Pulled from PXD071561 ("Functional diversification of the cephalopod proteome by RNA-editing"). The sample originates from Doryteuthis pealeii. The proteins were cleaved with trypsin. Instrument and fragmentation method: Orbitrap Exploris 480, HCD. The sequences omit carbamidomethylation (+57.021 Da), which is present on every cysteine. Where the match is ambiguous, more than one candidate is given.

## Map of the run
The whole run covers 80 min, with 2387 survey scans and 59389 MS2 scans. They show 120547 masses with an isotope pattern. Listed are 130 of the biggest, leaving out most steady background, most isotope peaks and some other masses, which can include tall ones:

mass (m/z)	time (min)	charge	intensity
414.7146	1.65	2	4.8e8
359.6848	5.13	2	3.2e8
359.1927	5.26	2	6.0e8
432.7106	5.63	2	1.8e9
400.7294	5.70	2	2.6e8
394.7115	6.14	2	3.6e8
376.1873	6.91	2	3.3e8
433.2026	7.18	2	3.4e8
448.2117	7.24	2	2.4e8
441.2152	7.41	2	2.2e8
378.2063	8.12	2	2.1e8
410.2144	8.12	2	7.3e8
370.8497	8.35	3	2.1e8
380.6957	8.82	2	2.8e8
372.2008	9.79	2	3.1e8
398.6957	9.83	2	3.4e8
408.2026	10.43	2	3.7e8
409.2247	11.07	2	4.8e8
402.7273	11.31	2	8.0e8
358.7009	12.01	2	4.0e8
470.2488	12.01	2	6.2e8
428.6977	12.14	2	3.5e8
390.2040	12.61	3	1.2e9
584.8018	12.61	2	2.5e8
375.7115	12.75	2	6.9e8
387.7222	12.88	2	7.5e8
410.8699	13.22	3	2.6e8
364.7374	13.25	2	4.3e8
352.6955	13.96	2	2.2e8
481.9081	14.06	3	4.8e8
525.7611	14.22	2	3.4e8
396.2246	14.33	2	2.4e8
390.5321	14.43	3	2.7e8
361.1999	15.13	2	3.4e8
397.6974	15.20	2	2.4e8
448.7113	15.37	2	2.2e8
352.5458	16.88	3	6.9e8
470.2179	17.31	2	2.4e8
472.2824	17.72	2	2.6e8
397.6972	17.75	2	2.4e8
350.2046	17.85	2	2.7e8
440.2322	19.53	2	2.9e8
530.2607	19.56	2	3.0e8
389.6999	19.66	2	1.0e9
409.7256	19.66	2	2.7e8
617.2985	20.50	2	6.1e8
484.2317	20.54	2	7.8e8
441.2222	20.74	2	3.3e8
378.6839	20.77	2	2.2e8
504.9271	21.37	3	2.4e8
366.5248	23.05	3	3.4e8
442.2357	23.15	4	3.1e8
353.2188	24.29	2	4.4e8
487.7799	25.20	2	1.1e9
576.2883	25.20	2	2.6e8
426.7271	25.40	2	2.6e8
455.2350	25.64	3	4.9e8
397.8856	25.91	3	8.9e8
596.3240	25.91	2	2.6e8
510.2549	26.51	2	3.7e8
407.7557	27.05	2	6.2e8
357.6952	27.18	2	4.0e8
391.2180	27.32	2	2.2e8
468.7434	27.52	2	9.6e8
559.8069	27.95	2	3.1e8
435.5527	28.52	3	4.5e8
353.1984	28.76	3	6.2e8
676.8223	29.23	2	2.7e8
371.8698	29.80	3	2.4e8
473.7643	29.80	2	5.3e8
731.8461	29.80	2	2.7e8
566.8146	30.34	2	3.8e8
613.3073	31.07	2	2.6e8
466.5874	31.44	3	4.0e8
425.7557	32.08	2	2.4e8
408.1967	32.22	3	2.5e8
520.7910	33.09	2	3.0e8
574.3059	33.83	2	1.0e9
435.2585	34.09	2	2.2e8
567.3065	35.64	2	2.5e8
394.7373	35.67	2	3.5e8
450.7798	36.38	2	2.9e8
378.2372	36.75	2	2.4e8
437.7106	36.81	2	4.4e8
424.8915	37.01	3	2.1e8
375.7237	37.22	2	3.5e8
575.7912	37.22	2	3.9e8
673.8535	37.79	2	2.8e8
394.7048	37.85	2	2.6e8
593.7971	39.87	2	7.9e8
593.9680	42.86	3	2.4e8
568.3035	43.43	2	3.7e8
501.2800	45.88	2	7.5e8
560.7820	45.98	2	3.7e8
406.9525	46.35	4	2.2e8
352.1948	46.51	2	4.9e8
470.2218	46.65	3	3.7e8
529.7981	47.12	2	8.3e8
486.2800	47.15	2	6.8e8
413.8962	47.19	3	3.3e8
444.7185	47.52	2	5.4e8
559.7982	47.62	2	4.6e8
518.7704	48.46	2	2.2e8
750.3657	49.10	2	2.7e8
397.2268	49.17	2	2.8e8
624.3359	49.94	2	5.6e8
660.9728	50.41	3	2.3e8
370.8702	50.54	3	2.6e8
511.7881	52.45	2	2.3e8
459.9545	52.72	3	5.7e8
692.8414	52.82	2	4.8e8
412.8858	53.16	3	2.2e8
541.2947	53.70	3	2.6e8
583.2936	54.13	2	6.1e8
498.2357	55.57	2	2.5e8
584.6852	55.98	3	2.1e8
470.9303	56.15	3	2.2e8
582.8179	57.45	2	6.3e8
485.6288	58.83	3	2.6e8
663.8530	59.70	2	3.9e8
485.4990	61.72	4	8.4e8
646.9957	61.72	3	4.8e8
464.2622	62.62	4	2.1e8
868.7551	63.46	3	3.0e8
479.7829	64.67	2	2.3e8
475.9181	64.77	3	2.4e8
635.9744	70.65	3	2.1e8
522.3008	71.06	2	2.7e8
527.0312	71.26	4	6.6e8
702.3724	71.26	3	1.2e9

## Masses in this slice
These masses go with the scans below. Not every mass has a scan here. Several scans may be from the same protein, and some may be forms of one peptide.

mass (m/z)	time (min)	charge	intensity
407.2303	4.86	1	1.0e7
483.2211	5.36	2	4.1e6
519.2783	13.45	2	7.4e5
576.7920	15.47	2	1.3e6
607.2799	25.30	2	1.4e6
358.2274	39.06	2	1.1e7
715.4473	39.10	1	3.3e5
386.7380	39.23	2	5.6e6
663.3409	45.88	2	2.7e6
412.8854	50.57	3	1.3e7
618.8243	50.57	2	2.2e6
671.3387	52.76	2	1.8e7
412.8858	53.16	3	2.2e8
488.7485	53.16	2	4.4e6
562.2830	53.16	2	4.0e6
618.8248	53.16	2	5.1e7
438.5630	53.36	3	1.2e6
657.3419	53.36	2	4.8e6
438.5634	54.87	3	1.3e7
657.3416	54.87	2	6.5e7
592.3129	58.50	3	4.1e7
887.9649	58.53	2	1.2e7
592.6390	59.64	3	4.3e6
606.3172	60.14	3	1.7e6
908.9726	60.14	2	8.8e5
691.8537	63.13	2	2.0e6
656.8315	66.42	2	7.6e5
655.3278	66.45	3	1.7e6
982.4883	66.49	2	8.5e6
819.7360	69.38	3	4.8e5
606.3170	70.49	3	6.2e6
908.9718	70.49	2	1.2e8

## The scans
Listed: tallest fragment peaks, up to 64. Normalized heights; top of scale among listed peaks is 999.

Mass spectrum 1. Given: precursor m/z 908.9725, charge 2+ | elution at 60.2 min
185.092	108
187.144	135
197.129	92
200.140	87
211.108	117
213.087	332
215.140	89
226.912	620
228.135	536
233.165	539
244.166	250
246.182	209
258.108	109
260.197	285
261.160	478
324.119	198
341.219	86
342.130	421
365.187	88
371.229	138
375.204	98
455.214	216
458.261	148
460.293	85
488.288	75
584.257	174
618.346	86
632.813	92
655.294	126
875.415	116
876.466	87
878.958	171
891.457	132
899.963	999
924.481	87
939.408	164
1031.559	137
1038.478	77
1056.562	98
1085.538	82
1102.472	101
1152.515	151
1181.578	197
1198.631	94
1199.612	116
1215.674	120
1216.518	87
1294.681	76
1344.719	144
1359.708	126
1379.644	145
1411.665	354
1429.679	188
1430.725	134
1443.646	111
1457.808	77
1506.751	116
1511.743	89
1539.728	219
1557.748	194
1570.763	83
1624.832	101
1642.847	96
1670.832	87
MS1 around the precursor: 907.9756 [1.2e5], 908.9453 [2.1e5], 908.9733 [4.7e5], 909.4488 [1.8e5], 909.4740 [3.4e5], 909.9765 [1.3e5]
Possible peptides:
1. (ac)-TSELEALRQETEQLK (very strong, 99%)
Matched peaks:
213.087	b(2)-H2O+
258.108	int(QE)
260.197	y(2)+
342.130	b(3)-H2O+
371.229	y(3)-NH3+
455.214	b(4)-H2O+
584.257	b(5)-H2O+
618.346	y(5)+
655.294	b(6)-H2O+
899.963	precursor-H2O++
924.481	b(8)-H2O+
1031.559	y(8)+
1181.578	b(10)-H2O+
1198.631	y(10)-NH3+
1199.612	b(10)+
1215.674	y(10)+
1344.719	y(11)+
1411.665	b(12)-H2O+
1429.679	b(12)+
1457.808	y(12)+
1539.728	b(13)-H2O+
1557.748	b(13)+
1642.847	a(14)+
1670.832	b(14)+

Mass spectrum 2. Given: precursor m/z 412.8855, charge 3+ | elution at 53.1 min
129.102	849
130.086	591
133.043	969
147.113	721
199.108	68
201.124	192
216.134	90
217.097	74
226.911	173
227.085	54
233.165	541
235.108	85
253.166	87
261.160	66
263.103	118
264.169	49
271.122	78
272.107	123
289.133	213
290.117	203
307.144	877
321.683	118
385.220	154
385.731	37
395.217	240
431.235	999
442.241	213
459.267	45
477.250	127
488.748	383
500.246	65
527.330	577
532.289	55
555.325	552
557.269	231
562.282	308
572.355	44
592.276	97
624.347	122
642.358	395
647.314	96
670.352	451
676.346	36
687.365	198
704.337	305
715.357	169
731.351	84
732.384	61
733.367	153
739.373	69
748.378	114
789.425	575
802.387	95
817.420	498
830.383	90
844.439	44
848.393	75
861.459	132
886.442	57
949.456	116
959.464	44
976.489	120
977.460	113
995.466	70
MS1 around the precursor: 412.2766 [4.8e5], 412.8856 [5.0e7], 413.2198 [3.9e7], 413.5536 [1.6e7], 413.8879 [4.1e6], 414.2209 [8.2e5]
Possible peptides:
1. LFDIRDGICK (very strong, 99%)
Matched peaks:
129.102	y(1)-H2O+
130.086	y(1)-NH3+
133.043	immonium C(cam)
147.113	y(1)+
233.165	a(2)+
235.108	int(FD-CO)
261.160	b(2)+
263.103	int(FD)
289.133	y(2)-H2O+
290.117	y(2)-NH3+
307.144	y(2)+
385.220	int(DIR)
431.235	y(7)++
442.241	int(IRDG)
477.250	y(4)+
488.748	y(8)++
500.246	int(DIRD)
532.289	int(FDIR)
562.282	y(9)++
592.276	y(5)+
731.351	y(6)-NH3+
748.378	y(6)+
789.425	a(7)+
817.420	b(7)+
844.439	y(7)-NH3+
861.459	y(7)+
959.464	y(8)-NH3+
976.489	y(8)+

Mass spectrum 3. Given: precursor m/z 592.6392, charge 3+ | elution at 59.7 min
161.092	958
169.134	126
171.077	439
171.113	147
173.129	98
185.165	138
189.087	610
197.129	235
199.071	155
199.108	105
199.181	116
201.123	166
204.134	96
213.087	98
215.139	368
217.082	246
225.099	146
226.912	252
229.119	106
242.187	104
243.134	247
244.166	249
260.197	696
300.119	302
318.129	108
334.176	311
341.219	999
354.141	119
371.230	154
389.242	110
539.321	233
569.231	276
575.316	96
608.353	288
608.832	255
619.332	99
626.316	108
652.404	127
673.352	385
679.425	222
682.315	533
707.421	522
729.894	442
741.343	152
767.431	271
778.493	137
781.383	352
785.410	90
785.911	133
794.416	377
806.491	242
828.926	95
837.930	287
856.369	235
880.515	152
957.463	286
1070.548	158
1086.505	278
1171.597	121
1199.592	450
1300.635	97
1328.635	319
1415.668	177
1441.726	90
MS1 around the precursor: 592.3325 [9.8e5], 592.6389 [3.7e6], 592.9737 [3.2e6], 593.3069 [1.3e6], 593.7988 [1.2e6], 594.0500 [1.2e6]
Possible peptides:
1. TSELEALRQETEQ(deam)LK (very strong, 98%)
Matched peaks:
161.092	a(2)+
171.077	b(2)-H2O+
189.087	b(2)+
242.187	y(2)-H2O+
260.197	y(2)+
300.119	b(3)-H2O+
318.129	b(3)+
371.230	y(3)-H2O+
389.242	y(3)+
608.832	y(10)++
619.332	y(5)+
673.352	y(11)++
729.894	y(12)++
785.410	y(13)-H2O++
785.911	y(13)-H2O++ isotope
794.416	y(13)++
828.926	y(14)-H2O++
837.930	y(14)++

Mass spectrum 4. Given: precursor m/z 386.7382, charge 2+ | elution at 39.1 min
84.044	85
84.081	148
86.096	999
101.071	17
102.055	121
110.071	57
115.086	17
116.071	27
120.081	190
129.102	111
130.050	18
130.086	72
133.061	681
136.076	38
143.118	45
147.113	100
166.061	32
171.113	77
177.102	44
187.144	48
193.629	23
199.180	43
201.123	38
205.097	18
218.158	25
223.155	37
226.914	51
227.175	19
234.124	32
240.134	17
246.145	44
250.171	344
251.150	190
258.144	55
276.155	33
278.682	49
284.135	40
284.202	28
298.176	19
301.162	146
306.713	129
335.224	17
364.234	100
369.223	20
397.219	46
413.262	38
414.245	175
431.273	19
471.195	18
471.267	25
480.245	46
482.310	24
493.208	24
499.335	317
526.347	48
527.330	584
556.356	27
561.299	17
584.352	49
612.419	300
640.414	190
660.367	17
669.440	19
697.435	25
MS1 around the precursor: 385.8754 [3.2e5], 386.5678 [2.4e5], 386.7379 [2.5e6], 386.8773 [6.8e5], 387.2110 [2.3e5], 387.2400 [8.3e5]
Possible peptides:
1. SGRLLLGG (strong, 95%)
Matched peaks:
86.096	immonium L/I
133.061	y(2)+
143.118	int(LG-CO)
171.113	int(LG)
199.180	int(LL-CO)
227.175	int(LL)
246.145	y(3)+
284.135	b(3)-NH3+
301.162	b(3)+
397.219	b(4)-NH3+
414.245	b(4)+
499.335	a(5)+
527.330	b(5)+
612.419	a(6)+
640.414	b(6)+
669.440	a(7)+
697.435	b(7)+

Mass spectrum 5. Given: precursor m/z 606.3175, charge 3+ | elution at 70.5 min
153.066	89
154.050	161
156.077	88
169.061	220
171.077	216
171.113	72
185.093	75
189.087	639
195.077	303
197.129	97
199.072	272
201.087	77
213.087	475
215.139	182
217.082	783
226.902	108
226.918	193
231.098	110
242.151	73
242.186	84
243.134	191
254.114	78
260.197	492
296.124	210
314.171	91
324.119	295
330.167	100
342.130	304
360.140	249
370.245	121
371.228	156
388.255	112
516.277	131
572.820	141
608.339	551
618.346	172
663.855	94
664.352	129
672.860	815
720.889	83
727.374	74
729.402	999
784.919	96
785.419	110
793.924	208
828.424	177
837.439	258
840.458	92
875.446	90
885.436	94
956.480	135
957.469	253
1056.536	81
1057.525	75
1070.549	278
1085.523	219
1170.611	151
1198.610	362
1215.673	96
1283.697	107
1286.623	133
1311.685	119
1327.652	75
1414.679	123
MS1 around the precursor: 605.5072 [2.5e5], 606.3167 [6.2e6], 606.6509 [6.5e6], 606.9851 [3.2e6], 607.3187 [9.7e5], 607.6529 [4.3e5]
The same neutral mass as scan 1, in a different charge state, but 10 min later. Recurring here: that scan's y(2)+, y(5)+ and y(10)+.
Possible peptides:
1. (ac)-TSELEALRQETEQLK (very strong, 99%)
Matched peaks:
189.087	int(SE-CO)
199.072	int(SE-H2O)
201.087	int(EA)
213.087	b(2)-H2O+
215.139	int(EL-CO)
217.082	int(SE)
231.098	b(2)+
242.151	int(QL)
242.186	y(2)-H2O+
243.134	int(EL)
260.197	y(2)+
314.171	int(LEA)
330.167	int(SEL)
342.130	b(3)-H2O+
360.140	b(3)+
370.245	y(3)-H2O+
371.228	y(3)-NH3+
388.255	y(3)+
516.277	y(8)++
572.820	y(9)++
608.339	y(10)++
618.346	y(5)+
663.855	y(11)-H2O++
664.352	y(11)-NH3++
672.860	y(11)++
720.889	y(12)-NH3++
729.402	y(12)++
784.919	y(13)-H2O++
785.419	y(13)-H2O++ isotope
793.924	y(13)++
837.439	y(14)++
875.446	y(7)+
1070.549	b(9)+
1215.673	y(10)+

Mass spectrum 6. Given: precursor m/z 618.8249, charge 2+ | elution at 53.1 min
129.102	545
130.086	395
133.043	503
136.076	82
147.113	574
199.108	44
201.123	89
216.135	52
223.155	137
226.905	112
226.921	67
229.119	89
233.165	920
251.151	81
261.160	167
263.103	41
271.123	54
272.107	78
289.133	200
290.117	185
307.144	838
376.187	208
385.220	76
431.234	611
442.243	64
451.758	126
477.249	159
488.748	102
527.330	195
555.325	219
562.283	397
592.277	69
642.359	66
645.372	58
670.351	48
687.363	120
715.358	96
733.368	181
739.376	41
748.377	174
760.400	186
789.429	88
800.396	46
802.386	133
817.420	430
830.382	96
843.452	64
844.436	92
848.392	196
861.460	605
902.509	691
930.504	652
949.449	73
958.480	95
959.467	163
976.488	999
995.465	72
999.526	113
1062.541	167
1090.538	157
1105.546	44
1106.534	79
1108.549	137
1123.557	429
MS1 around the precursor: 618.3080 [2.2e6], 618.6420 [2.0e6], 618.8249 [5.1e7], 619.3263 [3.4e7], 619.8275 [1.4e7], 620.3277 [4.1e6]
Same neutral mass as scan 2, in a different charge state and at about the same time. The peaks in common include that scan's y(4)+, y(5)+, y(6)+, y(7)+, y(7)++, y(8)+, y(8)++ and y(9)++.
Possible peptides:
1. LFDIRDGICK (very strong, 99%)
Matched peaks:
129.102	y(1)-H2O+
130.086	y(1)-NH3+
133.043	immonium C(cam)
147.113	y(1)+
201.123	int(DI-CO)
229.119	int(DI)
233.165	a(2)+
261.160	b(2)+
263.103	int(FD)
289.133	y(2)-H2O+
290.117	y(2)-NH3+
307.144	y(2)+
376.187	b(3)+
385.220	int(DIR)
431.234	y(7)++
442.243	int(IRDG)
477.249	y(4)+
488.748	y(8)++
562.283	y(9)++
592.277	y(5)+
645.372	b(5)+
748.377	y(6)+
760.400	b(6)+
789.429	a(7)+
800.396	b(7)-NH3+
817.420	b(7)+
843.452	y(7)-H2O+
844.436	y(7)-NH3+
861.460	y(7)+
902.509	a(8)+
930.504	b(8)+
958.480	y(8)-H2O+
959.467	y(8)-NH3+
976.488	y(8)+
1062.541	a(9)+
1090.538	b(9)+
1105.546	y(9)-H2O+
1106.534	y(9)-NH3+
1123.557	y(9)+

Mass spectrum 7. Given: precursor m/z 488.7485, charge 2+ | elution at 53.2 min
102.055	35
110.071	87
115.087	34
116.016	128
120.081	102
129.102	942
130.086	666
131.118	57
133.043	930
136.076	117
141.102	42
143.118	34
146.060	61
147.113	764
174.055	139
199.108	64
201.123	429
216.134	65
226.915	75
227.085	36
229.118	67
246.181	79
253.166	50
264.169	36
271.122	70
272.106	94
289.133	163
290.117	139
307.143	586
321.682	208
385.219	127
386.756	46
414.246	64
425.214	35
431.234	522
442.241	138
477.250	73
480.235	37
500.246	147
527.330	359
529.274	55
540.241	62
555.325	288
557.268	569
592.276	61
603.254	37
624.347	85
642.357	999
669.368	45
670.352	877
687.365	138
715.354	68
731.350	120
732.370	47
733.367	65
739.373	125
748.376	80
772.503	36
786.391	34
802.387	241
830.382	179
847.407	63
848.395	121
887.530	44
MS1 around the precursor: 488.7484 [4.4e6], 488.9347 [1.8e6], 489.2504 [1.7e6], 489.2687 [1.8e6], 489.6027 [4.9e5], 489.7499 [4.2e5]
Compared with scan 2, this peptide measures about 260.15 Da lighter. The two peak together, so the shorter may have broken off the longer in the ion source. The peaks in common include scan 2's y(1)+, y(2)+, y(4)+, y(5)+, y(6)+ and y(7)++. Moved by the same mass: that scan's b(7)+ to 557.268 (b(5)+ here).
Possible peptides:
1. DIRDGICK (very strong, 99%)
Matched peaks:
129.102	y(1)-H2O+
130.086	y(1)-NH3+
133.043	immonium C(cam)
147.113	y(1)+
201.123	a(2)+
229.118	b(2)+
289.133	y(2)-H2O+
290.117	y(2)-NH3+
307.143	y(2)+
385.219	b(3)+
431.234	y(7)++
442.241	int(IRDG)
477.250	y(4)+
480.235	precursor-NH3++
500.246	b(4)+
529.274	a(5)+
540.241	b(5)-NH3+
557.268	b(5)+
592.276	y(5)+
642.357	a(6)+
670.352	b(6)+
731.350	y(6)-NH3+
748.376	y(6)+
802.387	a(7)+
830.382	b(7)+

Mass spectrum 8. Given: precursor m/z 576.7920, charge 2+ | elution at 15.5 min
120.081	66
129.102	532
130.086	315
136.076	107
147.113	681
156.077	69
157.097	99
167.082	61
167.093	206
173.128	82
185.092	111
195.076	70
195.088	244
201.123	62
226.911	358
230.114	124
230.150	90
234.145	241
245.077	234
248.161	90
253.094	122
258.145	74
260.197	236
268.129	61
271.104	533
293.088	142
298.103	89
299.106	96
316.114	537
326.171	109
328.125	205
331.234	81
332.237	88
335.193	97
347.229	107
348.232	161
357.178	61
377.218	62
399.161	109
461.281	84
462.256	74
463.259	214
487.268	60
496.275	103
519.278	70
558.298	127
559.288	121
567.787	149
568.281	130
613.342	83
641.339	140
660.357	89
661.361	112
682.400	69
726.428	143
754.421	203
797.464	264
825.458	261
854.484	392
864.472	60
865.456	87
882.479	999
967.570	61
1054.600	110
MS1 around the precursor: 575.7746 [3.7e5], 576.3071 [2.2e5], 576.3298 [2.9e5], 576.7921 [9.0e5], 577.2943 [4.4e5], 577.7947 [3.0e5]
Possible peptides:
1. QERAGVLAGHD (moderate, 75%)
Matched peaks:
230.114	a(2)+
253.094	y(2)-H2O+
271.104	y(2)+
328.125	y(3)+
399.161	y(4)+
567.787	precursor-H2O++
568.281	precursor-NH3++
613.342	a(6)+
641.339	b(6)+
726.428	a(7)+
754.421	b(7)+
797.464	a(8)+
825.458	b(8)+
854.484	a(9)+
864.472	b(9)-H2O+
865.456	b(9)-NH3+
882.479	b(9)+

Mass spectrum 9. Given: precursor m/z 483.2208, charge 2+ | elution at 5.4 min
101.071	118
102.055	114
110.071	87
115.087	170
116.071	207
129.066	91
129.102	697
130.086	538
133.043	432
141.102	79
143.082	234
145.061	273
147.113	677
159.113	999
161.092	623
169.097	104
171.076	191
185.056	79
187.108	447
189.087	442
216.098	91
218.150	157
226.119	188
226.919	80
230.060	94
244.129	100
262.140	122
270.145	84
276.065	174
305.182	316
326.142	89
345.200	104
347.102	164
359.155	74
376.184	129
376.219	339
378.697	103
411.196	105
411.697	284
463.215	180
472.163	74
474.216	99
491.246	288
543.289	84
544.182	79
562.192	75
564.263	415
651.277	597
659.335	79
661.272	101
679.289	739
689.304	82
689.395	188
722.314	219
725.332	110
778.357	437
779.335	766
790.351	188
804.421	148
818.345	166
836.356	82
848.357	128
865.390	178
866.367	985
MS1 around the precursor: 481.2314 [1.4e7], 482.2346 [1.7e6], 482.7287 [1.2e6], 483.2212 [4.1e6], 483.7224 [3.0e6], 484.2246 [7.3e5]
Possible peptides:
1. VSGACDASAK (very strong, 99%)
Matched peaks:
101.071	int(GA-CO)
129.066	int(GA)
129.102	y(1)-H2O+
130.086	y(1)-NH3+
133.043	immonium C(cam)
145.061	int(SG)
147.113	y(1)+
159.113	a(2)+
169.097	b(2)-H2O+
187.108	b(2)+
216.098	int(SGA)
218.150	y(2)+
226.119	b(3)-H2O+
244.129	b(3)+
276.065	int(CD)
305.182	y(3)+
326.142	y(6)++
347.102	int(ACD)
376.219	y(4)+
474.216	precursor-H2O++
491.246	y(5)+
651.277	y(6)+
722.314	y(7)+
779.335	y(8)+
848.357	y(9)-H2O+
866.367	y(9)+

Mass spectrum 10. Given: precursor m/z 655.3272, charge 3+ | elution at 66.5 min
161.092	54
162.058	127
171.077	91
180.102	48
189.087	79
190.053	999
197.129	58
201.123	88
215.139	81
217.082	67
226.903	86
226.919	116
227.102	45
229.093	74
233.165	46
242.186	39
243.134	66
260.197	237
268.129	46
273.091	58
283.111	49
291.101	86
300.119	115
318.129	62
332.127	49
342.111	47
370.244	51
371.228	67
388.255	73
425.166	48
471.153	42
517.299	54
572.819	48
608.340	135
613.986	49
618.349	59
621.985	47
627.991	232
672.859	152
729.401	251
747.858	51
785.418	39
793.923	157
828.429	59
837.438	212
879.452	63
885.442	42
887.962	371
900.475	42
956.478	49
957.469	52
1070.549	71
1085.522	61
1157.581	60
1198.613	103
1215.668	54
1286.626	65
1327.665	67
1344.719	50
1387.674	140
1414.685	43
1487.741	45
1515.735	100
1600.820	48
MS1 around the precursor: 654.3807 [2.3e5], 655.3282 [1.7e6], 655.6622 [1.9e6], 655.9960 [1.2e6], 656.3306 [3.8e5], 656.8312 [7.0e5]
Against scan 5, this peptide measures about 147.03 Da heavier. Shared peaks include that scan's y(5)+, y(9)++, y(10)+, y(10)++, y(11)++, y(12)++, y(13)++ and y(14)++.
Possible peptides:
1. (ac)-M(ox)TSELEALRQETEQLK (very strong, 99%)
Matched peaks:
161.092	int(TS-CO)
162.058	a(1)+
171.077	int(TS-H2O)
189.087	int(TS)
190.053	b(1)+
215.139	int(EL-CO)
217.082	int(SE)
227.102	b(2)-CH4SO+
242.186	y(2)-H2O+
243.134	int(EL)
260.197	y(2)+
273.091	b(2)-H2O+
291.101	b(2)+
300.119	int(TSE-H2O)
318.129	int(TSE)
370.244	y(3)-H2O+
371.228	y(3)-NH3+
388.255	y(3)+
517.299	y(4)+
572.819	y(9)++
608.340	y(10)++
618.349	y(5)+
672.859	y(11)++
729.401	y(12)++
793.923	y(13)++
828.429	y(14)-H2O++
837.438	y(14)++
879.452	y(15)-NH3++
887.962	y(15)++
1215.668	y(10)+
1344.719	y(11)+

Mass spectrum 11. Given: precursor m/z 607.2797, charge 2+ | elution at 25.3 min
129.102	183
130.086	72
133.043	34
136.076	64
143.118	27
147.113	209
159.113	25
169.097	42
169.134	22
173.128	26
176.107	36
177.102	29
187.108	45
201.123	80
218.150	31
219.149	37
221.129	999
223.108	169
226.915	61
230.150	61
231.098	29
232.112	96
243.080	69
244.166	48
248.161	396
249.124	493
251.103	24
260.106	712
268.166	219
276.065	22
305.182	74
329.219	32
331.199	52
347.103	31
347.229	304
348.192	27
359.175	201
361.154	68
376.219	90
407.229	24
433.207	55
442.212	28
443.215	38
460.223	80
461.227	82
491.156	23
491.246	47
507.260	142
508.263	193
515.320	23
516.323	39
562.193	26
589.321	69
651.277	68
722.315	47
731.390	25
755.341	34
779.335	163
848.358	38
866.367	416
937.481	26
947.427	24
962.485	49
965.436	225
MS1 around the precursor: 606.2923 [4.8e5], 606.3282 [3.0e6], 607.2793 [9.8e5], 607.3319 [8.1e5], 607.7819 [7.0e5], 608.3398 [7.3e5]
Relative to scan 9, this peptide measures about 248.12 Da heavier. Shared peaks include scan 9's y(2)+, y(3)+, y(4)+, y(5)+, y(6)+, y(7)+, y(8)+ and y(9)+.
Possible peptides:
1. TFVSGACDASAK (very strong, 99%)
Matched peaks:
129.102	y(1)-H2O+
130.086	y(1)-NH3+
133.043	immonium C(cam)
147.113	y(1)+
159.113	int(VS-CO)
169.097	int(VS-H2O)
187.108	int(VS)
201.123	y(2)-NH3+
218.150	y(2)+
221.129	a(2)+
249.124	b(2)+
276.065	int(CD)
305.182	y(3)+
347.103	int(ACD)
348.192	b(3)+
376.219	y(4)+
491.246	y(5)+
651.277	y(6)+
722.315	y(7)+
779.335	y(8)+
848.358	y(9)-H2O+
866.367	y(9)+
947.427	y(10)-H2O+
965.436	y(10)+

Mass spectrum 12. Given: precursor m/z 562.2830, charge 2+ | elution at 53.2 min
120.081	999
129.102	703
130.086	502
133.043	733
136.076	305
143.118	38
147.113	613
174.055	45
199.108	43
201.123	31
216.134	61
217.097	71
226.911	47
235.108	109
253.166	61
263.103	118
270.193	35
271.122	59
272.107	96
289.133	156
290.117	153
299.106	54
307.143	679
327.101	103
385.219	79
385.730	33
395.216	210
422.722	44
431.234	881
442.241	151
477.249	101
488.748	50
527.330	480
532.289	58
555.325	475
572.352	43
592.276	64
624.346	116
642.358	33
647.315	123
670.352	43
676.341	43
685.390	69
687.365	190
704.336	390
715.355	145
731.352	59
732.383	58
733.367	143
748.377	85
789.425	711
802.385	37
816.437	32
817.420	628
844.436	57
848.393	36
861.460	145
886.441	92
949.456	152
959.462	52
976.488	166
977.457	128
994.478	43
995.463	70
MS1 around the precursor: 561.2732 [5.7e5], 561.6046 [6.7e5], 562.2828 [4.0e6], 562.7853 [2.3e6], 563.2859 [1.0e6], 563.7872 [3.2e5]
Against scan 2, the neutral mass is about 113.08 Da lighter. The two peak together, so the shorter may have broken off the longer in the ion source. The peaks in common include scan 2's y(2)+, y(4)+, y(5)+, y(6)+, y(7)+, y(7)++, y(8)+ and y(8)++. Moved by the same mass: that scan's b(7)+ to 704.336 (b(6)+ here).
Possible peptides:
1. FDIRDGICK (very strong, 99%)
Matched peaks:
120.081	immonium F
129.102	y(1)-H2O+
130.086	y(1)-NH3+
133.043	immonium C(cam)
147.113	y(1)+
235.108	a(2)+
263.103	b(2)+
270.193	int(IR)
289.133	y(2)-H2O+
290.117	y(2)-NH3+
307.143	y(2)+
385.219	int(DIR)
422.722	y(7)-NH3++
431.234	y(7)++
442.241	int(IRDG)
477.249	y(4)+
488.748	y(8)++
532.289	b(4)+
592.276	y(5)+
647.315	b(5)+
676.341	a(6)+
704.336	b(6)+
731.352	y(6)-NH3+
748.377	y(6)+
789.425	a(7)+
817.420	b(7)+
844.436	y(7)-NH3+
861.460	y(7)+
949.456	a(8)+
959.462	y(8)-NH3+
976.488	y(8)+
977.457	b(8)+

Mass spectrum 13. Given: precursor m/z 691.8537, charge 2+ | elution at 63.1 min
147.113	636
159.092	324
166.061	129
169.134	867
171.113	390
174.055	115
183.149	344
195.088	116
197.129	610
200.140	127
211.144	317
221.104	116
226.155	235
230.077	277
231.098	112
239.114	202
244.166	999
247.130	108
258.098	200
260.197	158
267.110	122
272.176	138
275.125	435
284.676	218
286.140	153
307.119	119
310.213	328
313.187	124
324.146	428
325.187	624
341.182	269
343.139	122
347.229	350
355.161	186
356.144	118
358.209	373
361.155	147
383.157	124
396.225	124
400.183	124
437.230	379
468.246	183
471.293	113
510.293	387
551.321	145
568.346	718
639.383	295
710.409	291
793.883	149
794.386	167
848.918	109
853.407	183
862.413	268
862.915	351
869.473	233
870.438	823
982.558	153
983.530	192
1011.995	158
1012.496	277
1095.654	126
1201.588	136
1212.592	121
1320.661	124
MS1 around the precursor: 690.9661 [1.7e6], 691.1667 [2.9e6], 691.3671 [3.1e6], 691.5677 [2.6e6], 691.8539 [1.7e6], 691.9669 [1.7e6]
Possible peptides:
1. GLDNICSIYSLK (very strong, 99%)
Matched peaks:
147.113	y(1)+
171.113	b(2)+
260.197	y(2)+
286.140	b(3)+
347.229	y(3)+
361.155	int(ICS)
383.157	b(4)-NH3+
400.183	b(4)+
510.293	y(4)+
710.409	y(6)+
853.407	y(7)-NH3+
870.438	y(7)+
983.530	y(8)+
1212.592	y(10)+

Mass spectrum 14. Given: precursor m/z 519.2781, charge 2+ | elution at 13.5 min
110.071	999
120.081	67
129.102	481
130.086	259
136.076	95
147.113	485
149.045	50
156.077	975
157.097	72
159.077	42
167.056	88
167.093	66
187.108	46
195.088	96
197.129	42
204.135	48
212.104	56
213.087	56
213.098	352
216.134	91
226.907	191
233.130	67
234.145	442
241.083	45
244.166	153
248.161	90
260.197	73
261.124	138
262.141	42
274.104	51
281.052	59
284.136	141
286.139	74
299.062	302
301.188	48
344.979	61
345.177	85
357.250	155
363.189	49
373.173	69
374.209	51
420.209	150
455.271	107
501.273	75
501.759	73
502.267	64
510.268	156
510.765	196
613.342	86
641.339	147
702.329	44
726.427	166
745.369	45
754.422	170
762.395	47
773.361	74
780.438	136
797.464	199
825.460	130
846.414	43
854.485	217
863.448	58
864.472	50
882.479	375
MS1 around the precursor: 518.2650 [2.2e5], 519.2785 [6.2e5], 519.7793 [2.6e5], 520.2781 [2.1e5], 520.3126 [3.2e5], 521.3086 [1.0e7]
Possible peptides:
1. QERAGVLAGH (very strong, 99%)
Matched peaks:
110.071	immonium H
129.102	int(GV-CO)
156.077	y(1)+
157.097	int(GV)
195.088	y(2)-H2O+
213.098	y(2)+
241.083	b(2)-NH3+
284.136	y(3)+
510.268	precursor-H2O++
510.765	precursor-NH3++
613.342	a(6)+
641.339	b(6)+
726.427	a(7)+
754.422	b(7)+
797.464	a(8)+
825.460	b(8)+
854.485	a(9)+
864.472	b(9)-H2O+
882.479	b(9)+

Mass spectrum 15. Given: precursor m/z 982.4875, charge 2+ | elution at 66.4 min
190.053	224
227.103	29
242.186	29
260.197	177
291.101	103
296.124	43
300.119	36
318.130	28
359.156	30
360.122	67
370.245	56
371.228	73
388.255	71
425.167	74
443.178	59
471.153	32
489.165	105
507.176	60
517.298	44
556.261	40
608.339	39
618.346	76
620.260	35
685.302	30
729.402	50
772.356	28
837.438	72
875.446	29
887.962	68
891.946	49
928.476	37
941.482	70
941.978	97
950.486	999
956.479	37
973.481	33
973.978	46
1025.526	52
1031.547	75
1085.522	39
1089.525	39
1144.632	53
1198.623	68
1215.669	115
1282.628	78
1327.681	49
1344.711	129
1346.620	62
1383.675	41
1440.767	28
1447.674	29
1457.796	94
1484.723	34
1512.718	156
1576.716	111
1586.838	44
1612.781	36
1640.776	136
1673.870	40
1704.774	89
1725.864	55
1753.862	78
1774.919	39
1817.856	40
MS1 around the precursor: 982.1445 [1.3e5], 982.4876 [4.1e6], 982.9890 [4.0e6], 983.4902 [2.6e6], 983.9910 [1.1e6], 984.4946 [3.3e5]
The same neutral mass as scan 10, in a different charge state and at about the same time. The peaks in common include that scan's y(4)+, y(5)+, y(10)+, y(10)++, y(11)+, y(12)++, y(14)++ and y(15)++.
Possible peptides:
1. (ac)-M(ox)TSELEALRQETEQLK (very strong, 99%)
Matched peaks:
190.053	b(1)+
227.103	b(2)-CH4SO+
242.186	y(2)-H2O+
260.197	y(2)+
291.101	b(2)+
300.119	int(TSE-H2O)
318.130	int(TSE)
359.156	int(QET)
360.122	b(3)-H2O+
370.245	y(3)-H2O+
371.228	y(3)-NH3+
388.255	y(3)+
443.178	b(4)-CH4SO+
489.165	b(4)-H2O+
507.176	b(4)+
517.298	y(4)+
556.261	b(5)-CH4SO+
608.339	y(10)++
618.346	y(5)+
620.260	b(5)+
685.302	b(6)-CH4SO+
729.402	y(12)++
837.438	y(14)++
875.446	y(7)+
887.962	y(15)++
950.486	precursor-CH4SO++
973.481	precursor-H2O++
973.978	precursor-NH3++
1025.526	b(9)-CH4SO+
1031.547	y(8)+
1089.525	b(9)+
1144.632	y(9)+
1215.669	y(10)+
1282.628	b(11)-CH4SO+
1327.681	y(11)-NH3+
1344.711	y(11)+
1346.620	b(11)+
1383.675	b(12)-CH4SO+
1440.767	y(12)-NH3+
1447.674	b(12)+
1457.796	y(12)+
1512.718	b(13)-CH4SO+
1576.716	b(13)+
1586.838	y(13)+
1640.776	b(14)-CH4SO+
1673.870	y(14)+
1704.774	b(14)+
1753.862	b(15)-CH4SO+
1774.919	y(15)+
1817.856	b(15)+

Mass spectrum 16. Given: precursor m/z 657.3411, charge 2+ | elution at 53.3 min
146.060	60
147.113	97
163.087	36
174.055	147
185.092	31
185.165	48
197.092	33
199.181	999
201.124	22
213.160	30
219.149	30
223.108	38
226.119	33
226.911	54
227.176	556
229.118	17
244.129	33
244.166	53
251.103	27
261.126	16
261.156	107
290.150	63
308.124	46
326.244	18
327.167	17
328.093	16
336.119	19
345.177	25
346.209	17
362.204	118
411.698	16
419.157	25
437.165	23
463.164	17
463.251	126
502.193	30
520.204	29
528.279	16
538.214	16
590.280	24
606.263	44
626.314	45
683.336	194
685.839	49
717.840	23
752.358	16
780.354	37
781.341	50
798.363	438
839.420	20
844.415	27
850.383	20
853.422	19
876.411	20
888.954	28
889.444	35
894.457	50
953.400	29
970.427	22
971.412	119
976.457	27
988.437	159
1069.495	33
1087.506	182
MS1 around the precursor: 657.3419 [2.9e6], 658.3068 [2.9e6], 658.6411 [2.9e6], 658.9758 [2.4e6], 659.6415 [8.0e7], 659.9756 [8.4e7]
Possible peptides:
1. LIVW(kyn)DGYTTNK (strong, 90%)
Matched peaks:
147.113	y(1)+
185.165	int(IV-CO)
199.181	a(2)+
213.160	int(IV)
227.176	b(2)+
244.129	y(2)-NH3+
261.156	y(2)+
290.150	int(VW(kyn))
326.244	b(3)+
336.119	int(DGY)
345.177	y(3)-NH3+
362.204	y(3)+
437.165	int(DGYT)
463.251	y(4)+
626.314	y(5)+
683.336	y(6)+
780.354	y(7)-H2O+
781.341	y(7)-NH3+
798.363	y(7)+
970.427	y(8)-H2O+
971.412	y(8)-NH3+
988.437	y(8)+
1069.495	y(9)-H2O+
1087.506	y(9)+

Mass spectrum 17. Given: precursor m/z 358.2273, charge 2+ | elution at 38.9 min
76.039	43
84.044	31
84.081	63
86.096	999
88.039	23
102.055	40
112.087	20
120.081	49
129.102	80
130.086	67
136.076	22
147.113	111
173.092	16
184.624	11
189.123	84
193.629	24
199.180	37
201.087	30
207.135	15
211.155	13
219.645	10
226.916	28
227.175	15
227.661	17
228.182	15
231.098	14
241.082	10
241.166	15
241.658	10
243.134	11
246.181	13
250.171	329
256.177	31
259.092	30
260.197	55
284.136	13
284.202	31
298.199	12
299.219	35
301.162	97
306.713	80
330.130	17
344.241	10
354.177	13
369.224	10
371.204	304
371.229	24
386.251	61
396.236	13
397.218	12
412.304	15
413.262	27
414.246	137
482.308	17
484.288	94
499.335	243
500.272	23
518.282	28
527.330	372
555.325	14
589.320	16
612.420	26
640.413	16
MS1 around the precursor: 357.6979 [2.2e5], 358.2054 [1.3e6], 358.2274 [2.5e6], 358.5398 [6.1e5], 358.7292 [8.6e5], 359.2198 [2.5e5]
Compared with scan 4, the neutral mass is about 57.02 Da lighter. Shared peaks include scan 4's b(3)+, b(4)+, b(5)+ and b(6)+. Moved by the same mass: scan 4's y(2)+ to 76.039 (y(1)+ here), y(3)+ to 189.123 (y(2)+ here).
Possible peptides:
1. SGRLLLG (strong, 85%)
Matched peaks:
76.039	y(1)+
86.096	immonium L/I
112.087	immonium R-NH3
189.123	y(2)+
199.180	int(LL-CO)
227.175	int(LL)
284.136	b(3)-NH3+
301.162	b(3)+
386.251	a(4)+
396.236	b(4)-H2O+
397.218	b(4)-NH3+
414.246	b(4)+
499.335	a(5)+
527.330	b(5)+
612.420	a(6)+
640.413	b(6)+

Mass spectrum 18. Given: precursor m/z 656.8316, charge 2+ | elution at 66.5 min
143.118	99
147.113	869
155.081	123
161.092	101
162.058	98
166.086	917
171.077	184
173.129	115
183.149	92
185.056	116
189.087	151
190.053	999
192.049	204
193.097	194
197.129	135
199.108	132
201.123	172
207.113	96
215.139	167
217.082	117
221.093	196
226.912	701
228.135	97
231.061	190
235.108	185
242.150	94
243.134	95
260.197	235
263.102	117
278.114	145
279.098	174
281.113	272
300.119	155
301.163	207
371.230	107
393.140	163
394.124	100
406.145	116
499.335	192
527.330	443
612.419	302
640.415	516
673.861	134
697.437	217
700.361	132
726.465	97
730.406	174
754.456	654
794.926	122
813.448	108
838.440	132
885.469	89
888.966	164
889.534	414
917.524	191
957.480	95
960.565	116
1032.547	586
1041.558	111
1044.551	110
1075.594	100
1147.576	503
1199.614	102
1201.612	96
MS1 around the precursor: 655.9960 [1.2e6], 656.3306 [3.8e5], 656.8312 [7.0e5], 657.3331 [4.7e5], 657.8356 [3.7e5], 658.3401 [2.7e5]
Compared with scan 4, the neutral mass is about 540.19 Da heavier. The peaks in common include that scan's b(3)+, b(5)+, b(6)+ and b(7)+.
Possible peptides:
1. SGRLLLGGYDDF (very strong, 99%)
Matched peaks:
166.086	y(1)+
228.135	int(LGG)
263.102	y(2)-H2O+
278.114	int(GGY)
281.113	y(2)+
301.163	b(3)+
393.140	int(GGYD)
394.124	int(YDD)
499.335	a(5)+
527.330	b(5)+
612.419	a(6)+
640.415	b(6)+
697.437	b(7)+
726.465	a(8)+
754.456	b(8)+
917.524	b(9)+
1032.547	b(10)+
1147.576	b(11)+

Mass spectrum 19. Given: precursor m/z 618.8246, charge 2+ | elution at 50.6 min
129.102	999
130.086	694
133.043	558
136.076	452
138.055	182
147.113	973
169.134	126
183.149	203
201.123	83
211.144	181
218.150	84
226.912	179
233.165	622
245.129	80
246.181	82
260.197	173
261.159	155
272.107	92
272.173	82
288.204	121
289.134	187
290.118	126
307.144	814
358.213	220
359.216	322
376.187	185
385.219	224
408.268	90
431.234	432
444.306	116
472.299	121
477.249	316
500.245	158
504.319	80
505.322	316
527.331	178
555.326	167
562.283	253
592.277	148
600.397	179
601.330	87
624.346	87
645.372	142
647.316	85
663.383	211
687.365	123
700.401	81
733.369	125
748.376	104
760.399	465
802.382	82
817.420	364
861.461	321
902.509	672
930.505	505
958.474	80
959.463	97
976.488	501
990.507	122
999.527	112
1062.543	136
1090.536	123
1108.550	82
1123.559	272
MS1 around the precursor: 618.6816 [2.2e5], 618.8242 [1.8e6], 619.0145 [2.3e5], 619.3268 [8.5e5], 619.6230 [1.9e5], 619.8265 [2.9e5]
The same neutral mass as scan 2, at another charge, but 3 min earlier. Recurring here: scan 2's y(2)+, y(4)+, y(5)+, y(6)+, y(7)+, y(7)++, y(8)+ and y(9)++.
Possible peptides:
1. LFDIRDGICK (very strong, 99%)
Matched peaks:
129.102	y(1)-H2O+
130.086	y(1)-NH3+
133.043	immonium C(cam)
147.113	y(1)+
233.165	a(2)+
261.159	b(2)+
289.134	y(2)-H2O+
290.118	y(2)-NH3+
307.144	y(2)+
376.187	b(3)+
385.219	int(DIR)
431.234	y(7)++
477.249	y(4)+
500.245	int(DIRD)
562.283	y(9)++
592.277	y(5)+
645.372	b(5)+
748.376	y(6)+
760.399	b(6)+
817.420	b(7)+
861.461	y(7)+
902.509	a(8)+
930.505	b(8)+
958.474	y(8)-H2O+
959.463	y(8)-NH3+
976.488	y(8)+
1062.543	a(9)+
1090.536	b(9)+
1123.559	y(9)+

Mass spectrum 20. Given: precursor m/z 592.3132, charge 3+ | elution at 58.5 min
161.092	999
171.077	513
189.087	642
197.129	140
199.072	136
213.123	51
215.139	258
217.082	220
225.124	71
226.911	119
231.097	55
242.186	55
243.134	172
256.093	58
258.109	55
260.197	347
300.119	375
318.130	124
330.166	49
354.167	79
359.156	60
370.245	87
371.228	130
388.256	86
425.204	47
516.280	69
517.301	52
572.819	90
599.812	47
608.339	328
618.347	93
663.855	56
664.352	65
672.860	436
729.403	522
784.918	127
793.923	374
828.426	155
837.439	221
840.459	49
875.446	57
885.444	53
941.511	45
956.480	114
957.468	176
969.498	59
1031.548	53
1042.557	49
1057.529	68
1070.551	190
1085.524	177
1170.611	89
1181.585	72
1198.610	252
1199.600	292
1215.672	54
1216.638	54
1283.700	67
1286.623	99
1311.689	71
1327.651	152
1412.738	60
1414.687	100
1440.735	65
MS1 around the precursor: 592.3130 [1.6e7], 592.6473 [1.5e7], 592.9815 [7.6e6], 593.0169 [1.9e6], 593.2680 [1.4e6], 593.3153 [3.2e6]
Compared with scan 3, this peptide measures about 0.98 Da lighter. Recurring here: that scan's b(2)+, b(3)+ and y(2)+. Shifted by that mass, divided by the ion's charge: that scan's y(3)+ to 388.256, y(5)+ to 618.347, y(10)++ to 608.339, y(11)++ to 672.860, y(12)++ to 729.403.
Possible peptides:
1. TSELEALRQETEQLK (very strong, 99%)
Matched peaks:
161.092	a(2)+
171.077	b(2)-H2O+
189.087	b(2)+
199.072	int(SE-H2O)
215.139	int(EL-CO)
217.082	int(SE)
225.124	int(EL-H2O)
231.097	int(ET)
242.186	y(2)-H2O+
243.134	int(EL)
258.109	int(QE)
260.197	y(2)+
300.119	b(3)-H2O+
318.130	b(3)+
330.166	int(SEL)
359.156	int(QET)
370.245	y(3)-H2O+
371.228	y(3)-NH3+
388.256	y(3)+
516.280	y(8)++
517.301	y(4)+
572.819	y(9)++
608.339	y(10)++
618.347	y(5)+
663.855	y(11)-H2O++
664.352	y(11)-NH3++
672.860	y(11)++
729.403	y(12)++
784.918	y(13)-H2O++
793.923	y(13)++
837.439	y(14)++
875.446	y(7)+
1031.548	y(8)+
1215.672	y(10)+

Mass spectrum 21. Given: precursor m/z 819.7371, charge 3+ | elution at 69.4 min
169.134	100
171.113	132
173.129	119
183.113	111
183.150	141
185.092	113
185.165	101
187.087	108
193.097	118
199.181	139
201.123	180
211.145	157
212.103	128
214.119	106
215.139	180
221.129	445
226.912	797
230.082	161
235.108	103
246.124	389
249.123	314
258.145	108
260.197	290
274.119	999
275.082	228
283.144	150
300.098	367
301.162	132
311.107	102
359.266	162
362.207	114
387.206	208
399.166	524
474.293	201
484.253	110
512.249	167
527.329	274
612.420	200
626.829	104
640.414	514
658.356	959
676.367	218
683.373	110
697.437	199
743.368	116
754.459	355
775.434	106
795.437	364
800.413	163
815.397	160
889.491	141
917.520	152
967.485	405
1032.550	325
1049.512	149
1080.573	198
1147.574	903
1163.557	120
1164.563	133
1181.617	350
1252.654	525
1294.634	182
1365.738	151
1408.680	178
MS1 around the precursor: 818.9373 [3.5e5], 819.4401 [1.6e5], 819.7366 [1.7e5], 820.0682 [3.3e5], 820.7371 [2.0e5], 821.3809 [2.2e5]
Relative to scan 18, the neutral mass is about 1144.54 Da heavier. Recurring here: that scan's b(3)+, b(5)+, b(6)+, b(7)+, b(8)+, b(9)+, b(10)+ and b(11)+.
Possible peptides:
1. SGRLLLGGYDDFNCNVW(ox)DVLK (strong, 90%)
Matched peaks:
260.197	y(2)+
301.162	b(3)+
359.266	y(3)+
474.293	y(4)+
527.329	b(5)+
612.420	a(6)+
640.414	b(6)+
658.356	y(5)-H2O+
676.367	y(5)+
697.437	b(7)+
754.459	b(8)+
775.434	y(6)+
917.520	b(9)+
1032.550	b(10)+
1049.512	y(8)+
1147.574	b(11)+
1163.557	y(9)+
1164.563	y(9)+ isotope
1294.634	b(12)+
1408.680	b(13)+

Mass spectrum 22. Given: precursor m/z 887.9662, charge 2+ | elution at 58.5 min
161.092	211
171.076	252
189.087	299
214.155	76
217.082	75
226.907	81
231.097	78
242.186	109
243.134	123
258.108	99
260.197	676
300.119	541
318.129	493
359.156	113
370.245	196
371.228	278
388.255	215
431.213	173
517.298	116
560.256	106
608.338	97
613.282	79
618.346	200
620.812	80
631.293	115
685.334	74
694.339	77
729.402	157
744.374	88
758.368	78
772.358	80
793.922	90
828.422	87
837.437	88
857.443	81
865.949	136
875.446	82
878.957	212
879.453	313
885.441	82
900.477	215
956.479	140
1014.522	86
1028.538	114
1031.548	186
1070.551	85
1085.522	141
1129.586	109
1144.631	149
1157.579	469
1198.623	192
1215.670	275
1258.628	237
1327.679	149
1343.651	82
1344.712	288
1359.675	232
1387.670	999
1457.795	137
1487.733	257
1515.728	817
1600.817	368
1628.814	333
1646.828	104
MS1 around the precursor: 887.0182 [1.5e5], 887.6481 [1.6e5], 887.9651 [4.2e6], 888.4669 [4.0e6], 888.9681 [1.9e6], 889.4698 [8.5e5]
The same neutral mass as scan 20, at another charge and at about the same time. Shared peaks include that scan's y(5)+, y(7)+, y(8)+, y(10)+, y(10)++, y(12)++, y(13)++ and y(14)++.
Possible peptides:
1. TSELEALRQETEQLK (very strong, 99%)
Matched peaks:
161.092	a(2)+
171.076	b(2)-H2O+
189.087	b(2)+
217.082	int(SE)
231.097	int(ET)
242.186	y(2)-H2O+
243.134	int(EL)
258.108	int(QE)
260.197	y(2)+
300.119	b(3)-H2O+
318.129	b(3)+
359.156	int(QET)
370.245	y(3)-H2O+
371.228	y(3)-NH3+
388.255	y(3)+
431.213	b(4)+
517.298	y(4)+
560.256	b(5)+
608.338	y(10)++
613.282	b(6)-H2O+
618.346	y(5)+
620.812	b(11)-H2O++
631.293	b(6)+
685.334	b(12)-H2O++
694.339	b(12)++
729.402	y(12)++
744.374	b(7)+
758.368	b(13)++
793.922	y(13)++
837.437	y(14)++
857.443	y(7)-H2O+
875.446	y(7)+
878.957	precursor-H2O++
879.453	precursor-NH3++
900.477	b(8)+
1014.522	y(8)-NH3+
1028.538	b(9)+
1031.548	y(8)+
1129.586	a(10)+
1144.631	y(9)+
1157.579	b(10)+
1215.670	y(10)+
1258.628	b(11)+
1327.679	y(11)-NH3+
1344.712	y(11)+
1359.675	a(12)+
1387.670	b(12)+
1457.795	y(12)+
1487.733	a(13)+
1515.728	b(13)+
1600.817	a(14)+
1628.814	b(14)+

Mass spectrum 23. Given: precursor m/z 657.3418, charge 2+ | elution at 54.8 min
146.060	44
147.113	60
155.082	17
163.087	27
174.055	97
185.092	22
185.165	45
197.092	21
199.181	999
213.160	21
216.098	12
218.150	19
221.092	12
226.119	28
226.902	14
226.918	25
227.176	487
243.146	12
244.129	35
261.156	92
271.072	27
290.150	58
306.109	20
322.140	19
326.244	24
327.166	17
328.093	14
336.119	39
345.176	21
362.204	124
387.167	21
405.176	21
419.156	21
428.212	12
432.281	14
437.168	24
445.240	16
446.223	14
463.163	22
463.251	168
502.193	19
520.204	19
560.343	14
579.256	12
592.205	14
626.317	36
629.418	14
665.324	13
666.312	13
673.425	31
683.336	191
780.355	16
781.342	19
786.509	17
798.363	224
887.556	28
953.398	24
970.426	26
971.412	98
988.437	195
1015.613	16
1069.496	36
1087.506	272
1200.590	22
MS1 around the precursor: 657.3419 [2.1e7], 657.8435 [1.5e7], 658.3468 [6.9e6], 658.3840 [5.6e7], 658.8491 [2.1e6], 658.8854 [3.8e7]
Same precursor as scan 16. The peaks in common include scan 16's y(2)+, y(3)+, y(4)+, y(5)+, y(6)+, y(7)+, y(8)+ and y(9)+.
Possible peptides:
1. LIVW(kyn)DGYTTNK (strong, 90%)
Matched peaks:
147.113	y(1)+
185.165	int(IV-CO)
199.181	a(2)+
213.160	int(IV)
216.098	int(TN)
221.092	int(GY)
227.176	b(2)+
243.146	y(2)-H2O+
244.129	y(2)-NH3+
261.156	y(2)+
290.150	int(VW(kyn))
306.109	int(W(kyn)D)
322.140	int(GYT)
326.244	b(3)+
336.119	int(DGY)
345.176	y(3)-NH3+
362.204	y(3)+
405.176	int(VW(kyn)D)
437.168	int(DGYT)
445.240	y(4)-H2O+
446.223	y(4)-NH3+
463.251	y(4)+
626.317	y(5)+
665.324	y(6)-H2O+
666.312	y(6)-NH3+
683.336	y(6)+
780.355	y(7)-H2O+
781.342	y(7)-NH3+
798.363	y(7)+
970.426	y(8)-H2O+
971.412	y(8)-NH3+
988.437	y(8)+
1069.496	y(9)-H2O+
1087.506	y(9)+
1200.590	y(10)+

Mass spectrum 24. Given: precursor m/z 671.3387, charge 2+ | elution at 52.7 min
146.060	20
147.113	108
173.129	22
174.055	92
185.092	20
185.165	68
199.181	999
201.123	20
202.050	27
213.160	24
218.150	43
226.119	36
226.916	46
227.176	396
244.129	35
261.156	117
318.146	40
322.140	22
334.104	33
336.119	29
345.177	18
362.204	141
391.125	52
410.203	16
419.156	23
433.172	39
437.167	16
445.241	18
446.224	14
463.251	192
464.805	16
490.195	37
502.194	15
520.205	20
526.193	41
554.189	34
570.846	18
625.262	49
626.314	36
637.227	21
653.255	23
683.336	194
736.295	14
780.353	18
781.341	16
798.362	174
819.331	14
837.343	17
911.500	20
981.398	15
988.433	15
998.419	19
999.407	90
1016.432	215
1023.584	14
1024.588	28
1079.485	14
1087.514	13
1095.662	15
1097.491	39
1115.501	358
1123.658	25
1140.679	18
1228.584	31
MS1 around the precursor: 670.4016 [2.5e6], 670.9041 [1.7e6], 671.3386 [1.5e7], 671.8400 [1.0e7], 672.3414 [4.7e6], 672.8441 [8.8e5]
Against scan 23, this peptide measures about 27.99 Da heavier. The peaks in common include that scan's b(2)+, y(1)+, y(2)+, y(3)+, y(4)+, y(5)+, y(6)+ and y(7)+. Moved by the same mass: scan 23's y(8)+ to 1016.432, y(9)+ to 1115.501, y(10)+ to 1228.584.
Possible peptides:
1. LIVW(diox)DGYTTNK (strong, 90%)
Matched peaks:
147.113	y(1)+
185.165	int(IV-CO)
199.181	a(2)+
213.160	int(IV)
227.176	b(2)+
244.129	y(2)-NH3+
261.156	y(2)+
318.146	int(VW(diox))
322.140	int(GYT)
334.104	int(W(diox)D)
336.119	int(DGY)
345.177	y(3)-NH3+
362.204	y(3)+
391.125	int(W(diox)DG)
433.172	int(VW(diox)D)
437.167	int(DGYT)
445.241	y(4)-H2O+
446.224	y(4)-NH3+
463.251	y(4)+
490.195	int(VW(diox)DG)
554.189	int(W(diox)DGY)
626.314	y(5)+
683.336	y(6)+
780.353	y(7)-H2O+
781.341	y(7)-NH3+
798.362	y(7)+
998.419	y(8)-H2O+
999.407	y(8)-NH3+
1016.432	y(8)+
1097.491	y(9)-H2O+
1115.501	y(9)+
1228.584	y(10)+

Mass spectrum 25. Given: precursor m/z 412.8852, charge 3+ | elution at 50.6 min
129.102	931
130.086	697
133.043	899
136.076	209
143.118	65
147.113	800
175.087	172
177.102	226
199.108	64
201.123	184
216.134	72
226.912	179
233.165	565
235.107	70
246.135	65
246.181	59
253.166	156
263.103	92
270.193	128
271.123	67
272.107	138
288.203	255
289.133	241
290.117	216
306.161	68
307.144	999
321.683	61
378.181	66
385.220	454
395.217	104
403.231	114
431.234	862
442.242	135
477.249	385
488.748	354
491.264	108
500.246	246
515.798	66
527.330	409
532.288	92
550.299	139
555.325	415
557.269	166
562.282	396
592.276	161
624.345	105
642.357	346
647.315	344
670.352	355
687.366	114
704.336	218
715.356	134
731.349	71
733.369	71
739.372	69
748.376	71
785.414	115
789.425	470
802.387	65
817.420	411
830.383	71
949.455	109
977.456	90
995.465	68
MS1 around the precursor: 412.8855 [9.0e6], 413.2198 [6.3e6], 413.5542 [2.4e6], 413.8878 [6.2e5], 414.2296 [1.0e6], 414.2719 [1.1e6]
The same neutral mass as scan 19, at another charge and at about the same time. The peaks in common include scan 19's b(7)+, y(1)+, y(2)+, y(4)+, y(5)+, y(6)+, y(7)++ and y(9)++.
Possible peptides:
1. LFDIRDGICK (very strong, 99%)
Matched peaks:
129.102	y(1)-H2O+
130.086	y(1)-NH3+
133.043	immonium C(cam)
147.113	y(1)+
233.165	a(2)+
289.133	y(2)-H2O+
290.117	y(2)-NH3+
307.144	y(2)+
385.220	int(DIR)
431.234	y(7)++
442.242	int(IRDG)
477.249	y(4)+
488.748	y(8)++
500.246	int(DIRD)
532.288	int(FDIR)
562.282	y(9)++
592.276	y(5)+
731.349	y(6)-NH3+
748.376	y(6)+
789.425	a(7)+
817.420	b(7)+

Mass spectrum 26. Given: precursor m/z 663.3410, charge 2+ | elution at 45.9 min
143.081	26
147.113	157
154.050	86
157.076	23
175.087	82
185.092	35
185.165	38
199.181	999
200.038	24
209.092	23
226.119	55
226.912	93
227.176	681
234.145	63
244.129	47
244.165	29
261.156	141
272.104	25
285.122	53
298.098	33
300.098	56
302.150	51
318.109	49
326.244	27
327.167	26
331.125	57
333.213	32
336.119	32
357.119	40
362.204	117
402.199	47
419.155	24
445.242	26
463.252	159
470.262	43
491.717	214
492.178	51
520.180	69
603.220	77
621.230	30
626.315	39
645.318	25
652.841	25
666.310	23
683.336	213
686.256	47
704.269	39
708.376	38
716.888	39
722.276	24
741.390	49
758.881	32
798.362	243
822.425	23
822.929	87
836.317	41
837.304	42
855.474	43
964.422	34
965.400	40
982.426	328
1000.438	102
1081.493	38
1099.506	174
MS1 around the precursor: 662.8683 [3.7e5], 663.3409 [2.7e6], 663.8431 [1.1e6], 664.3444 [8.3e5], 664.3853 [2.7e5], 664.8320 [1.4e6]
Compared with scan 23, this peptide measures about 12.00 Da heavier. Shared peaks include that scan's b(3)+, y(1)+, y(2)+, y(3)+, y(4)+, y(5)+, y(6)+ and y(7)+. Shifted by that mass: that scan's y(8)+ to 1000.438, y(9)+ to 1099.506.
Possible peptides:
1. LIVW(ox)DGYTTNK (strong, 90%)
Matched peaks:
147.113	y(1)+
199.181	a(2)+
227.176	b(2)+
244.129	y(2)-NH3+
261.156	y(2)+
302.150	int(VW(ox))
318.109	int(W(ox)D)
326.244	b(3)+
336.119	int(DGY)
362.204	y(3)+
445.242	y(4)-H2O+
463.252	y(4)+
491.717	y(8)-H2O++
626.315	y(5)+
666.310	y(6)-NH3+
683.336	y(6)+
798.362	y(7)+
982.426	y(8)-H2O+
1000.438	y(8)+
1081.493	y(9)-H2O+
1099.506	y(9)+

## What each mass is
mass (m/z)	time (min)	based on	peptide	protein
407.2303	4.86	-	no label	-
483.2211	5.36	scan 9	VSGACDASAK	Guanine nucleotide-binding protein subunit beta (Q6TQF6)
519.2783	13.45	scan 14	QERAGVLAGH	Guanine nucleotide-binding protein subunit beta (Q6TQF6)
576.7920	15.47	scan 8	QERAGVLAGHD (uncertain)	Guanine nucleotide-binding protein subunit beta (Q6TQF6), if the peptide is right
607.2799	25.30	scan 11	TFVSGACDASAK	Guanine nucleotide-binding protein subunit beta (Q6TQF6)
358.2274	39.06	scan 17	SGRLLLG	Guanine nucleotide-binding protein subunit beta (Q6TQF6)
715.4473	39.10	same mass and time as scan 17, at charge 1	SGRLLLG	Guanine nucleotide-binding protein subunit beta (Q6TQF6)
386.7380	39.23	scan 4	SGRLLLGG	Guanine nucleotide-binding protein subunit beta (Q6TQF6)
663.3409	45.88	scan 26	LIVW(ox)DGYTTNK	Guanine nucleotide-binding protein subunit beta (Q6TQF6)
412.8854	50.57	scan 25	LFDIRDGICK	Guanine nucleotide-binding protein subunit beta (Q6TQF6)
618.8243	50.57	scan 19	LFDIRDGICK	Guanine nucleotide-binding protein subunit beta (Q6TQF6)
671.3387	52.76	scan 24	LIVW(diox)DGYTTNK	Guanine nucleotide-binding protein subunit beta (Q6TQF6)
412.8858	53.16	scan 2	LFDIRDGICK	Guanine nucleotide-binding protein subunit beta (Q6TQF6)
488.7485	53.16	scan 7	DIRDGICK	Guanine nucleotide-binding protein subunit beta (Q6TQF6)
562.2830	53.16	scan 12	FDIRDGICK	Guanine nucleotide-binding protein subunit beta (Q6TQF6)
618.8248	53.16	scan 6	LFDIRDGICK	Guanine nucleotide-binding protein subunit beta (Q6TQF6)
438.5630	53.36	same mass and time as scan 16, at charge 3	LIVW(kyn)DGYTTNK	Guanine nucleotide-binding protein subunit beta (Q6TQF6)
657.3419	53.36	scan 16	LIVW(kyn)DGYTTNK	Guanine nucleotide-binding protein subunit beta (Q6TQF6)
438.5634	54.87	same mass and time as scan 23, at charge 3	LIVW(kyn)DGYTTNK	Guanine nucleotide-binding protein subunit beta (Q6TQF6)
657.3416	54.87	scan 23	LIVW(kyn)DGYTTNK	Guanine nucleotide-binding protein subunit beta (Q6TQF6)
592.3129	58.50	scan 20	TSELEALRQETEQLK	Guanine nucleotide-binding protein subunit beta (Q6TQF6)
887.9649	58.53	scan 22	TSELEALRQETEQLK	Guanine nucleotide-binding protein subunit beta (Q6TQF6)
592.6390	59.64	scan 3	TSELEALRQETEQ(deam)LK	Guanine nucleotide-binding protein subunit beta (Q6TQF6)
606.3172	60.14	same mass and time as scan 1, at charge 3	(ac)-TSELEALRQETEQLK	Guanine nucleotide-binding protein subunit beta (Q6TQF6)
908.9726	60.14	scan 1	(ac)-TSELEALRQETEQLK	Guanine nucleotide-binding protein subunit beta (Q6TQF6)
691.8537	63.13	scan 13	GLDNICSIYSLK	Guanine nucleotide-binding protein subunit beta (Q6TQF6)
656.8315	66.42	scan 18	SGRLLLGGYDDF	Guanine nucleotide-binding protein subunit beta (Q6TQF6)
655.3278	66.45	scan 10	(ac)-M(ox)TSELEALRQETEQLK	Guanine nucleotide-binding protein subunit beta (Q6TQF6)
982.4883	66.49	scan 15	(ac)-M(ox)TSELEALRQETEQLK	Guanine nucleotide-binding protein subunit beta (Q6TQF6)
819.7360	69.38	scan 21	SGRLLLGGYDDFNCNVW(ox)DVLK	Guanine nucleotide-binding protein subunit beta (Q6TQF6)
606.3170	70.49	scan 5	(ac)-TSELEALRQETEQLK	Guanine nucleotide-binding protein subunit beta (Q6TQF6)
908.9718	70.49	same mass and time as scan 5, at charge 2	(ac)-TSELEALRQETEQLK	Guanine nucleotide-binding protein subunit beta (Q6TQF6)

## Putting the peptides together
- Scans 1, 2, 3, 4, 5, 6, 7, 9, 10, 11, 12, 13, 14, 15, 16, 17, 18, 19, 20, 21, 22, 23, 24, 25 and 26: 14 peptides of Guanine nucleotide-binding protein subunit beta (Q6TQF6, Doryteuthis pealeii). These scans cover residues 1-16, 80-90, 117-128, 199-220 and 282-312 of its 341 residues. Scan 8 may belong here too.